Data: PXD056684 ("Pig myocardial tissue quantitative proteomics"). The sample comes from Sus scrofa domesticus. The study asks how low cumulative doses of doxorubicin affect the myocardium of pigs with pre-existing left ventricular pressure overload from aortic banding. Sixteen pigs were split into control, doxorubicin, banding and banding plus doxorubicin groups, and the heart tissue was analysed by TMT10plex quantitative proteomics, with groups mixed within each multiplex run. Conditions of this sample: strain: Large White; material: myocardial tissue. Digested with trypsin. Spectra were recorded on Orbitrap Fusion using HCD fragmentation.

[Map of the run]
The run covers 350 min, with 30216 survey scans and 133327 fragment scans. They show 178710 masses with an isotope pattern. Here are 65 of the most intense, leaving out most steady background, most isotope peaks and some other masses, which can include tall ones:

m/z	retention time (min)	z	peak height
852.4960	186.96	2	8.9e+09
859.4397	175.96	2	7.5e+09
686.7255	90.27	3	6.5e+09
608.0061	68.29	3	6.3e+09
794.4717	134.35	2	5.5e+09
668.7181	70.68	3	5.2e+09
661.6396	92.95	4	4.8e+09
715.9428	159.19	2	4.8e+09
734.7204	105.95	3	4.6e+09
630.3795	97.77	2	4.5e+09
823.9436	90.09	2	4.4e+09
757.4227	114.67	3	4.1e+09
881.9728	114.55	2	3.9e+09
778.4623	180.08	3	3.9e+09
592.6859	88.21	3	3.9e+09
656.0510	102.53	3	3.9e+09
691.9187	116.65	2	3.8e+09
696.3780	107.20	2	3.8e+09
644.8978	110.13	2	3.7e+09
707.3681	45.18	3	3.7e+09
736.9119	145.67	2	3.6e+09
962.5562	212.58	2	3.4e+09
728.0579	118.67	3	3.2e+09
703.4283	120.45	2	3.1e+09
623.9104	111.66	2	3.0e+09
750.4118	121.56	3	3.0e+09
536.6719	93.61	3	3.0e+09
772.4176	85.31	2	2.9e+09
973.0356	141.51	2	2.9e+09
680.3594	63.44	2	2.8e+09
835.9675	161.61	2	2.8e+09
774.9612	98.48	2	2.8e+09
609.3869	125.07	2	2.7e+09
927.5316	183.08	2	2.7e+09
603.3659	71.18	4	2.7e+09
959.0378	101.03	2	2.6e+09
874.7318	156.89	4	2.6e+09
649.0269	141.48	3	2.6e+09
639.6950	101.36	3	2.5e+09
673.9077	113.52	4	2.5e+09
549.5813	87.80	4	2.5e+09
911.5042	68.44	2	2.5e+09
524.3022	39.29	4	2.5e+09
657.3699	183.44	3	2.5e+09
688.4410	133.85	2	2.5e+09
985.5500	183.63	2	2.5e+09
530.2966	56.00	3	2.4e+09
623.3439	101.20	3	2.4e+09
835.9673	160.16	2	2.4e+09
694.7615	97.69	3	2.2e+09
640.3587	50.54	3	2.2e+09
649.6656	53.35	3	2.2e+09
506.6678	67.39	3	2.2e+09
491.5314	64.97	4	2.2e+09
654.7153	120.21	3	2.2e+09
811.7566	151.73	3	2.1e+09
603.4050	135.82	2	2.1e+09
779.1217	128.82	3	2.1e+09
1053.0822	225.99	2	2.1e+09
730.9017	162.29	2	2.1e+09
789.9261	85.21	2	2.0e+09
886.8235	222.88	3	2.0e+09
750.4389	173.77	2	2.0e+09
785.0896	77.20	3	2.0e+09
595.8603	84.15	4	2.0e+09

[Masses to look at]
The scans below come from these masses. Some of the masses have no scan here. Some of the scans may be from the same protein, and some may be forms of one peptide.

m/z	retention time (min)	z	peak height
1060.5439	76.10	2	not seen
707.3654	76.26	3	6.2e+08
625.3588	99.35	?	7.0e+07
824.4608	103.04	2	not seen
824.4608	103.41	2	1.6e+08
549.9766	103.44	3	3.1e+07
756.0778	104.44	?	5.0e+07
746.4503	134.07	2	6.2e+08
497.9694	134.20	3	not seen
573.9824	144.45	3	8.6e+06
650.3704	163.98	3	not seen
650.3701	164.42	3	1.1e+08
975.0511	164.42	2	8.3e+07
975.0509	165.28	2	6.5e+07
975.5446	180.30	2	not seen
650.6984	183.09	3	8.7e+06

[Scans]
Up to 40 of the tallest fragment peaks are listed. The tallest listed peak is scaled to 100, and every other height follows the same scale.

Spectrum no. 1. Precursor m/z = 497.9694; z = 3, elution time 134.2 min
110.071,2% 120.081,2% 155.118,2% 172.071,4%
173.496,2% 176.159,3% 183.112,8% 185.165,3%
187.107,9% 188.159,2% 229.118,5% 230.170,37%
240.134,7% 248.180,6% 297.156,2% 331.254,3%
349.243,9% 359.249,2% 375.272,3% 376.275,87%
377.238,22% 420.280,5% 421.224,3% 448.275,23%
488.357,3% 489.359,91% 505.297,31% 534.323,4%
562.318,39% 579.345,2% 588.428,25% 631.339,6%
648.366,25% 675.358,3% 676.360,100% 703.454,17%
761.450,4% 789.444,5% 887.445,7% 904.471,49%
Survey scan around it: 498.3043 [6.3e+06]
Leading candidate: [+229.1629]-FAGGNLDVLK[+229.1629] - 0.99
Protein: Trifunctional enzyme subunit alpha, mitochondrial (HADHA, Q29554)
Interpreted peaks:
m/z 676.360: b5
m/z 489.359: y2
m/z 376.275: y1
m/z 904.471: b7
m/z 562.318: b4
m/z 230.170: cleaved tag
m/z 505.297: b3
m/z 648.366: a5
m/z 588.428: y3
m/z 448.275: b2
m/z 377.238: b1
m/z 703.454: y4
m/z 349.243: a1
m/z 887.445: b7-NH3
m/z 789.444: b6
m/z 229.118: LD internal
m/z 420.280: a2
m/z 534.323: a4
m/z 761.450: a6
m/z 172.071: GN internal
m/z 359.249: y1-NH3
m/z 120.081: immonium F

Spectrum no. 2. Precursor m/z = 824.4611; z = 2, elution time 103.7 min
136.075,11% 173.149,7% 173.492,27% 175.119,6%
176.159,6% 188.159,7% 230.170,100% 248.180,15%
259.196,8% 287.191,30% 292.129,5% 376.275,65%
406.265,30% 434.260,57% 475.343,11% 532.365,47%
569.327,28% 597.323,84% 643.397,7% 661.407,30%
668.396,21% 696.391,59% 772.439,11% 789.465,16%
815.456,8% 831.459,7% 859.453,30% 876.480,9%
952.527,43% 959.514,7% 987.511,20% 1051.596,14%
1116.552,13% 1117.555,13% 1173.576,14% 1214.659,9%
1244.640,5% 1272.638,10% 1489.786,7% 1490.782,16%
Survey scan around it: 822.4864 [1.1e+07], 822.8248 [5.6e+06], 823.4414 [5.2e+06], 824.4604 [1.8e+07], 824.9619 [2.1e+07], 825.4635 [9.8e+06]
Leading candidate: [+229.1629]-GFYVYQEGVK[+229.1629] - 0.99
Protein: Trifunctional enzyme subunit alpha, mitochondrial (HADHA, Q29554)
Interpreted peaks:
m/z 230.170: cleaved tag
m/z 597.323: b3
m/z 376.275: y1
m/z 696.391: b4
m/z 434.260: b2
m/z 532.365: y3
m/z 952.527: y6
m/z 859.453: b5
m/z 287.191: b1
m/z 406.265: a2
m/z 661.407: y4
m/z 569.327: a3
m/z 668.396: a4
m/z 987.511: b6
m/z 789.465: y5
m/z 1051.596: y7
m/z 1173.576: b8
m/z 1117.555: b7 M+1
m/z 1116.552: b7
m/z 772.439: y5-NH3
m/z 475.343: y2
m/z 136.075: immonium Y
m/z 1272.638: b9
m/z 1214.659: y8
m/z 815.456: prec-H2O^2
m/z 259.196: a1
m/z 831.459: a5
m/z 959.514: a6
m/z 643.397: y4-H2O
m/z 292.129: YQ internal

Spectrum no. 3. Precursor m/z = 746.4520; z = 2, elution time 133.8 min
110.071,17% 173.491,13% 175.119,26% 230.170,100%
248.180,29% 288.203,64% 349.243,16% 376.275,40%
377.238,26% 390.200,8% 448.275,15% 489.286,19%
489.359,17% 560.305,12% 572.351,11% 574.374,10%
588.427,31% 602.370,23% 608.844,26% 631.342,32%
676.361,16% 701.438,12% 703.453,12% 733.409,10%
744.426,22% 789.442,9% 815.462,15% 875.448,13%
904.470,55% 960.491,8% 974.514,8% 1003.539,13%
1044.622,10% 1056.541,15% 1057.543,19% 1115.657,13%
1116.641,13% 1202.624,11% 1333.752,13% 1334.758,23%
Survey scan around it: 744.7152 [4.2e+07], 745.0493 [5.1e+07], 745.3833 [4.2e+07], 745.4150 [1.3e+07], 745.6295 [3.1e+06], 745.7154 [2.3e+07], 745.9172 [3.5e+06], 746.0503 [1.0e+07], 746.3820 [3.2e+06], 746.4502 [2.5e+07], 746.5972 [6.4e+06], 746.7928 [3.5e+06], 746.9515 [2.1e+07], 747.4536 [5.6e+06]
Same neutral mass as scan 1, at another charge and at about the same time. The peaks in common include scan 1's b2, b5, b6, b7, y1, y2, y3 and y4.
Leading candidate: [+229.1629]-FAGGNLDVLK[+229.1629] - 0.99
Protein: Trifunctional enzyme subunit alpha, mitochondrial (HADHA, Q29554)
Interpreted peaks:
m/z 230.170: cleaved tag
m/z 904.470: b7
m/z 376.275: y1
m/z 588.427: y3
m/z 377.238: b1
m/z 489.359: y2
m/z 676.361: b5
m/z 349.243: a1
m/z 448.275: b2
m/z 1115.657: y9
m/z 1003.539: b8
m/z 703.453: y4
m/z 1044.622: y8
m/z 789.442: b6

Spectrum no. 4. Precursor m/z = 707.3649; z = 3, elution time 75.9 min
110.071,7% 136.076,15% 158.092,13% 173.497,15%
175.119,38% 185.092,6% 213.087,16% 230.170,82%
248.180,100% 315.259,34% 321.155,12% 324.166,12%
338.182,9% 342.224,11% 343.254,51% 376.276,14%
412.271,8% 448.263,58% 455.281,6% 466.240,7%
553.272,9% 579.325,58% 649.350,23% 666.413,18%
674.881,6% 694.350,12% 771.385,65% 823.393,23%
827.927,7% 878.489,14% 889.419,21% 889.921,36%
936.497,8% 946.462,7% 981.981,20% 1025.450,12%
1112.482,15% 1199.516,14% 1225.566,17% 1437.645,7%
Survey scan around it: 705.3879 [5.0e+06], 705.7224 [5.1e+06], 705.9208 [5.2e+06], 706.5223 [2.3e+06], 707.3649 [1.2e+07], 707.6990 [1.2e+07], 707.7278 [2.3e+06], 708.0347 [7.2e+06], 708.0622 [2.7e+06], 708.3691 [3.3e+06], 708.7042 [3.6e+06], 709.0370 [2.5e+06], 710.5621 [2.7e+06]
Leading candidate: [+229.1629]-IPSRPDISSDEDIQYR - 0.99
Protein: Trifunctional enzyme subunit alpha, mitochondrial (HADHA, Q29554)
Interpreted peaks:
m/z 230.170: cleaved tag
m/z 771.385: b12^2
m/z 579.325: y4
m/z 448.263: b6^2
m/z 343.254: b1
m/z 175.119: y1
m/z 889.921: y15^2 M+1
m/z 315.259: a1
m/z 823.393: y6
m/z 649.350: b10^2
m/z 889.419: y15^2
m/z 666.413: b4-NH3
m/z 1225.566: y10
m/z 213.087: PD internal
m/z 1112.482: y9
m/z 136.076: immonium Y
m/z 878.489: b6-NH3
m/z 158.092: y1-NH3
m/z 321.155: y2-NH3
m/z 694.350: y5
m/z 1025.450: y8
m/z 342.224: b4^2
m/z 553.272: PSRPD internal
m/z 338.182: y2
m/z 1437.645: y12
m/z 827.927: b13^2
m/z 466.240: y3
m/z 185.092: PS internal

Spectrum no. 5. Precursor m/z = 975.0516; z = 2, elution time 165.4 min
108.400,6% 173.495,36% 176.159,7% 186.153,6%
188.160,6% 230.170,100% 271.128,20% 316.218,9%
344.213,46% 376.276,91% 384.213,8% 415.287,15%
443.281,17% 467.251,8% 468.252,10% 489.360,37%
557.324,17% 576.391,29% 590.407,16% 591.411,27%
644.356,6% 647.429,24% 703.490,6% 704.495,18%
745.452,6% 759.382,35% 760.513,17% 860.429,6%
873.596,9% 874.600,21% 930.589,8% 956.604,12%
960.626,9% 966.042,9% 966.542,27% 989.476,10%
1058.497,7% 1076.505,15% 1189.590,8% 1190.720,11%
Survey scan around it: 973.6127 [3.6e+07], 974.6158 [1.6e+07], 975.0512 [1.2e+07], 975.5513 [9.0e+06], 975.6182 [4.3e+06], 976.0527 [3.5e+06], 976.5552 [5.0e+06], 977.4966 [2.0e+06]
Leading candidate: [+229.1629]-NVNSDTESILASLK[+229.1629] - 0.99
Protein: Trifunctional enzyme subunit alpha, mitochondrial (HADHA, Q29554)
Interpreted peaks:
m/z 230.170: cleaved tag
m/z 376.276: y1
m/z 344.213: b1
m/z 489.360: y2
m/z 759.382: b5
m/z 576.391: y3
m/z 966.542: prec-NH3^2
m/z 647.429: y4
m/z 557.324: b3
m/z 760.513: y5
m/z 443.281: b2
m/z 1076.505: b8
m/z 415.287: a2
m/z 1190.720: y9
m/z 989.476: b7
m/z 960.626: y7
m/z 873.596: y6
m/z 966.042: prec-H2O^2
m/z 316.218: a1
m/z 1189.590: b9
m/z 1058.497: b8-H2O
m/z 644.356: b4
m/z 860.429: b6

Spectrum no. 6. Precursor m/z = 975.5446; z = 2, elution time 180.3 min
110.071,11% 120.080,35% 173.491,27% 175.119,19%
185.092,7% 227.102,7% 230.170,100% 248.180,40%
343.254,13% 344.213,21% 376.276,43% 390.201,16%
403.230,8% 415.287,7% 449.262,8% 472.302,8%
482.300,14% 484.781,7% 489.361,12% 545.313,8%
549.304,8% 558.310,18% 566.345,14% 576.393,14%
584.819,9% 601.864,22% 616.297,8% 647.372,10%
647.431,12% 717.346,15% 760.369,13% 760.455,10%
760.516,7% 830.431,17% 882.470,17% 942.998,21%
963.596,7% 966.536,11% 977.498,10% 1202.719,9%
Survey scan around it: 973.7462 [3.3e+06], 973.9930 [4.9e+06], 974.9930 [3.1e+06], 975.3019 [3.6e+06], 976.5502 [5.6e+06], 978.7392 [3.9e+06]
Relative to scan 5, the neutral mass is about 0.99 Da heavier. The peaks in common include that scan's b1, y1, y2, y3, y4 and y5. Shifted by that mass: scan 5's b3 to 558.310, b5 to 760.369.
Leading candidate: [+229.1629]-NVN[+0.9840]SDTESILASLK[+229.1629] - 0.95
Protein: Trifunctional enzyme subunit alpha, mitochondrial (HADHA, Q29554)
Interpreted peaks:
m/z 230.170: cleaved tag
m/z 376.276: y1
m/z 344.213: b1
m/z 558.310: b3
m/z 576.393: y3
m/z 760.369: b5
m/z 489.361: y2
m/z 647.431: y4
m/z 966.536: prec-H2O^2
m/z 472.302: y7-NH3^2
m/z 415.287: a2
m/z 760.516: y5

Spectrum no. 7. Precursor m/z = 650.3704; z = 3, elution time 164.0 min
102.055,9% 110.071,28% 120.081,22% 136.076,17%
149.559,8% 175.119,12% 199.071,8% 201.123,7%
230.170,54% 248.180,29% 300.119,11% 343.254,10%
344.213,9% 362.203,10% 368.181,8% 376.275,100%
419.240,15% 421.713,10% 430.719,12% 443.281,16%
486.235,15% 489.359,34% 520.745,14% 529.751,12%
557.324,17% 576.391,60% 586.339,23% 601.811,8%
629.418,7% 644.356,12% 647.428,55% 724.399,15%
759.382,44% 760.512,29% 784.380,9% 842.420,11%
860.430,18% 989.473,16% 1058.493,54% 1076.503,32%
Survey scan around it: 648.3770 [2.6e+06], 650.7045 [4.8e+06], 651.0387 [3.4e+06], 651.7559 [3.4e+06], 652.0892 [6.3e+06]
The same neutral mass as scan 5, at another charge. The peaks in common include scan 5's b6, b7, b8, y1, y2, y3, y4 and y5.
Leading candidate: [+229.1629]-NVNSDTESILASLK[+229.1629] - 0.99
Protein: Trifunctional enzyme subunit alpha, mitochondrial (HADHA, Q29554)
Interpreted peaks:
m/z 376.275: y1
m/z 576.391: y3
m/z 647.428: y4
m/z 230.170: cleaved tag
m/z 1058.493: b8-H2O
m/z 759.382: b5
m/z 489.359: y2
m/z 1076.503: b8
m/z 760.512: y5
m/z 860.430: b6
m/z 557.324: b3
m/z 989.473: b7
m/z 443.281: b2
m/z 644.356: b4
m/z 842.420: b6-H2O
m/z 102.055: immonium E
m/z 344.213: b1
m/z 629.418: y4-H2O
m/z 201.123: SI internal

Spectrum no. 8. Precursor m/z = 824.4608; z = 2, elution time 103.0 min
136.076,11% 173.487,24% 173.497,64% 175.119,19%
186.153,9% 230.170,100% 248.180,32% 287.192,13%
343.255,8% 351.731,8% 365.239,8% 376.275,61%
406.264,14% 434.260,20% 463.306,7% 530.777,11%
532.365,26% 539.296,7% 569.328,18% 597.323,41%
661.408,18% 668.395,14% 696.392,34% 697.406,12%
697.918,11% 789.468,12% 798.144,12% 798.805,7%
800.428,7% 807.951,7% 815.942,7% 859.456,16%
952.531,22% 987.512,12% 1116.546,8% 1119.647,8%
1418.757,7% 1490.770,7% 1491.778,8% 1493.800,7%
Same precursor as scan 2. The peaks in common include scan 2's b5, b6, b7, y1, y3, y4, y5 and y6.
Leading candidate: [+229.1629]-GFYVYQEGVK[+229.1629] - 0.99
Protein: Trifunctional enzyme subunit alpha, mitochondrial (HADHA, Q29554)
Interpreted peaks:
m/z 230.170: cleaved tag
m/z 376.275: y1
m/z 597.323: b3
m/z 696.392: b4
m/z 532.365: y3
m/z 952.531: y6
m/z 434.260: b2
m/z 569.328: a3
m/z 661.408: y4
m/z 859.456: b5
m/z 668.395: a4
m/z 406.264: a2
m/z 287.192: b1
m/z 987.512: b6
m/z 789.468: y5
m/z 136.076: immonium Y
m/z 1116.546: b7
m/z 815.942: prec-NH3^2

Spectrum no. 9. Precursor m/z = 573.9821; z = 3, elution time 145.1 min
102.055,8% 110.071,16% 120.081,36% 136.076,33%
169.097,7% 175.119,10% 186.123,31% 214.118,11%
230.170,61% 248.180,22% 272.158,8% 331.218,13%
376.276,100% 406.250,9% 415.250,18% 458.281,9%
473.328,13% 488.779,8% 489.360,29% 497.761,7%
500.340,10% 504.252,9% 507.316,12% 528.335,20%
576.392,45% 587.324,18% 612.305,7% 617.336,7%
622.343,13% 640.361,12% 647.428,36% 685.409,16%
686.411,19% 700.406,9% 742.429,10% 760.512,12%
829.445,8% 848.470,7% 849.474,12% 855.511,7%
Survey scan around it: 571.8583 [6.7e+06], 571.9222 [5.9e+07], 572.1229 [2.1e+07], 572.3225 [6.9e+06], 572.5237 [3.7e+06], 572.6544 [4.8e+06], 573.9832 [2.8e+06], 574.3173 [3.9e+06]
Relative to scan 5, this peptide measures about 229.16 Da lighter. Recurring here: scan 5's y1, y2, y3, y4 and y5. Moved by the same mass: scan 5's b2 to 214.118.
Leading candidate: NVNSDTESILASLK[+229.1629] - 0.90
Protein: Trifunctional enzyme subunit alpha, mitochondrial (HADHA, Q29554)
Interpreted peaks:
m/z 376.276: y1
m/z 230.170: cleaved tag
m/z 576.392: y3
m/z 647.428: y4
m/z 186.123: a2
m/z 489.360: y2
m/z 760.512: y5
m/z 214.118: b2
m/z 102.055: immonium E
m/z 272.158: LAS internal

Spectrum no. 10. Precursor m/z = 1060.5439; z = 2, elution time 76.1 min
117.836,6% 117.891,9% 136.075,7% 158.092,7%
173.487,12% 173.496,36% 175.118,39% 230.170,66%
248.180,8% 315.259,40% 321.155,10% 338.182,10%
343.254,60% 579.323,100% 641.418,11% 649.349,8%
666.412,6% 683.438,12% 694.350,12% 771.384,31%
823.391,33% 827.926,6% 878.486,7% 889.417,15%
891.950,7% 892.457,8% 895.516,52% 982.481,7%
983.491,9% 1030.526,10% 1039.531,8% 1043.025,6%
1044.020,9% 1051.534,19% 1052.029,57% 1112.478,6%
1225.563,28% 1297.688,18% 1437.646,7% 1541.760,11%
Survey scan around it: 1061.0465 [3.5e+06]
Same neutral mass as scan 4, in a different charge state and at about the same time. Recurring here: that scan's y2, y4, y5, y6, y9, y10, y12 and y15^2.
Leading candidate: [+229.1629]-IPSRPDISSDEDIQYR - 0.99
Protein: Trifunctional enzyme subunit alpha, mitochondrial (HADHA, Q29554)
Interpreted peaks:
m/z 579.323: y4
m/z 230.170: cleaved tag
m/z 343.254: b1
m/z 1052.029: prec-NH3^2
m/z 895.516: b6
m/z 315.259: a1
m/z 175.118: y1
m/z 823.391: y6
m/z 771.384: b12^2
m/z 1225.563: y10
m/z 1051.534: prec-H2O^2
m/z 1297.688: b10
m/z 889.417: y15^2
m/z 694.350: y5
m/z 683.438: b4
m/z 1541.760: b12
m/z 321.155: y2-NH3
m/z 338.182: y2
m/z 892.457: b14^2 M+1
m/z 649.349: b10^2
m/z 136.075: immonium Y
m/z 158.092: y1-NH3
m/z 878.486: b6-NH3
m/z 1437.646: y12
m/z 891.950: b14^2
m/z 666.412: b4-NH3
m/z 827.926: b13^2
m/z 1112.478: y9

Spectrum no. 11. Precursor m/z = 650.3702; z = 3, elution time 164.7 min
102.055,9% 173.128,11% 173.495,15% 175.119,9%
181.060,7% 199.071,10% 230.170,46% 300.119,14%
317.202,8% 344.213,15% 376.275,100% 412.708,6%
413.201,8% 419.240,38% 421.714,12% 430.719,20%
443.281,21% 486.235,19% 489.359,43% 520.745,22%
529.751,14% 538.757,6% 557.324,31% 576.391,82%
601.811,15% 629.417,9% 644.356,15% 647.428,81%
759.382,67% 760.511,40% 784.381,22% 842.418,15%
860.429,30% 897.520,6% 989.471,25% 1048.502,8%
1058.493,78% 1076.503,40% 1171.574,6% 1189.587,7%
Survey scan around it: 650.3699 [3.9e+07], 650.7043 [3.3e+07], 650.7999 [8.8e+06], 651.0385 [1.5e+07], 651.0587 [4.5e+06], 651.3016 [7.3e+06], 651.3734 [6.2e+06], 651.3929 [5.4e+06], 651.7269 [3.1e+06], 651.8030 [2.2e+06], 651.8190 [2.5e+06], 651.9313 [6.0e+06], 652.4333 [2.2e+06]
Same neutral mass as scan 5, in a different charge state. Recurring here: that scan's b7, b8, b9, y1, y2, y3, y4 and y5.
Leading candidate: [+229.1629]-NVNSDTESILASLK[+229.1629] - 0.99
Protein: Trifunctional enzyme subunit alpha, mitochondrial (HADHA, Q29554)
Interpreted peaks:
m/z 376.275: y1
m/z 576.391: y3
m/z 647.428: y4
m/z 1058.493: b8-H2O
m/z 759.382: b5
m/z 230.170: cleaved tag
m/z 489.359: y2
m/z 1076.503: b8
m/z 760.511: y5
m/z 557.324: b3
m/z 860.429: b6
m/z 989.471: b7
m/z 443.281: b2
m/z 644.356: b4
m/z 344.213: b1
m/z 842.418: b6-H2O
m/z 629.417: y4-H2O
m/z 102.055: immonium E
m/z 1189.587: b9
m/z 1171.574: b9-H2O

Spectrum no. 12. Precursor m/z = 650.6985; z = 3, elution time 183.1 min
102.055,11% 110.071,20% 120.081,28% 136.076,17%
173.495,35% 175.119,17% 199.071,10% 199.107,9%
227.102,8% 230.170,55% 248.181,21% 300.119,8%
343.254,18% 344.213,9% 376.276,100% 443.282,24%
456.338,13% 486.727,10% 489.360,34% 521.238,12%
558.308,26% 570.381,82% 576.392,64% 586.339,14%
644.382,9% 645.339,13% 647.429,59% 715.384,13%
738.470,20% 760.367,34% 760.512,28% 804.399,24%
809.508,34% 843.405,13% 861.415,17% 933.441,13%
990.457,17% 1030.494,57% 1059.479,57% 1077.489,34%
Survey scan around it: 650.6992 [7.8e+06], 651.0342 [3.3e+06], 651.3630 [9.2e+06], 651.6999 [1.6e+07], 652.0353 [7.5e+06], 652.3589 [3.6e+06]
Same neutral mass as scan 6, in a different charge state, but 3 min later. Recurring here: scan 6's b1, b3, b5, y1, y2, y3, y4 and y5.
Leading candidate: [+229.1629]-NVN[+0.9840]SDTESILASLK[+229.1629] - 0.99
Protein: Trifunctional enzyme subunit alpha, mitochondrial (HADHA, Q29554)
Interpreted peaks:
m/z 376.276: y1
m/z 576.392: y3
m/z 647.429: y4
m/z 1059.479: b8-H2O
m/z 230.170: cleaved tag
m/z 489.360: y2
m/z 1077.489: b8
m/z 760.367: b5
m/z 760.512: y5
m/z 558.308: b3
m/z 443.282: b2
m/z 861.415: b6
m/z 990.457: b7
m/z 843.405: b6-H2O
m/z 645.339: b4
m/z 102.055: immonium E
m/z 344.213: b1

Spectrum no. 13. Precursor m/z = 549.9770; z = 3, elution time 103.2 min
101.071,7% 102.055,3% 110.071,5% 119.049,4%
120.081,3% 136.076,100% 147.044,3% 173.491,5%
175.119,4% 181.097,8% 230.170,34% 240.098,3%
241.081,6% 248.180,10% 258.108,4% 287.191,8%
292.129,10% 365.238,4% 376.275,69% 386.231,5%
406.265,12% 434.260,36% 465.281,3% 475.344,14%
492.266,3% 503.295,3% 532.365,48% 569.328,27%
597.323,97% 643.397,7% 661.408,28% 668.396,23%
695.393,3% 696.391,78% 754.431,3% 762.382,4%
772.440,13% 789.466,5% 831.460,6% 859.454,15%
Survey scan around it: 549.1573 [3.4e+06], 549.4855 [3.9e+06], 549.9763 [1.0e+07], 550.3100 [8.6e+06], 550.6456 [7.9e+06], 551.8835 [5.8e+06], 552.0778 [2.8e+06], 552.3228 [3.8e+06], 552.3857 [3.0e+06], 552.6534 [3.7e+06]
The same neutral mass as scan 2, at another charge. Shared peaks include that scan's b3, b4, b5, y1, y2, y3, y4 and y5.
Leading candidate: [+229.1629]-GFYVYQEGVK[+229.1629] - 0.99
Protein: Trifunctional enzyme subunit alpha, mitochondrial (HADHA, Q29554)
Interpreted peaks:
m/z 136.076: immonium Y
m/z 597.323: b3
m/z 696.391: b4
m/z 376.275: y1
m/z 532.365: y3
m/z 434.260: b2
m/z 230.170: cleaved tag
m/z 661.408: y4
m/z 569.328: a3
m/z 668.396: a4
m/z 859.454: b5
m/z 475.344: y2
m/z 772.440: y5-NH3
m/z 406.265: a2
m/z 292.129: YQ internal
m/z 287.191: b1
m/z 643.397: y4-H2O
m/z 101.071: immonium Q
m/z 831.460: a5
m/z 789.466: y5
m/z 386.231: y5-H2O^2
m/z 258.108: QE internal
m/z 120.081: immonium F
m/z 240.098: QE-H2O internal
m/z 102.055: immonium E

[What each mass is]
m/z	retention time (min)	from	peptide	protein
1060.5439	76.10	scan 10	[+229.1629]-IPSRPDISSDEDIQYR	HADHA
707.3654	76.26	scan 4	[+229.1629]-IPSRPDISSDEDIQYR	HADHA
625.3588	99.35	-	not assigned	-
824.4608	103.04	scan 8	[+229.1629]-GFYVYQEGVK[+229.1629]	HADHA
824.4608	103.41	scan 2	[+229.1629]-GFYVYQEGVK[+229.1629]	HADHA
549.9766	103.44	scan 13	[+229.1629]-GFYVYQEGVK[+229.1629]	HADHA
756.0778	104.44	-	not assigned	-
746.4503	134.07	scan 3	[+229.1629]-FAGGNLDVLK[+229.1629]	HADHA
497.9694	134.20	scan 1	[+229.1629]-FAGGNLDVLK[+229.1629]	HADHA
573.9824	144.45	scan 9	NVNSDTESILASLK[+229.1629]	HADHA
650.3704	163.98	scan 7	[+229.1629]-NVNSDTESILASLK[+229.1629]	HADHA
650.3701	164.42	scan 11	[+229.1629]-NVNSDTESILASLK[+229.1629]	HADHA
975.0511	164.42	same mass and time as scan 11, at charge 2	[+229.1629]-NVNSDTESILASLK[+229.1629]	HADHA
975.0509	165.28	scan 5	[+229.1629]-NVNSDTESILASLK[+229.1629]	HADHA
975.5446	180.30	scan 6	[+229.1629]-NVN[+0.9840]SDTESILASLK[+229.1629]	HADHA
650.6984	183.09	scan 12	[+229.1629]-NVN[+0.9840]SDTESILASLK[+229.1629]	HADHA

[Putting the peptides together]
- Scans 1, 2, 3, 4, 5, 6, 7, 8, 9, 10, 11, 12 and 13: 4 peptides of Trifunctional enzyme subunit alpha, mitochondrial (HADHA, Q29554). These scans cover residues 611-620, 635-644 and 647-676 of its 763 residues.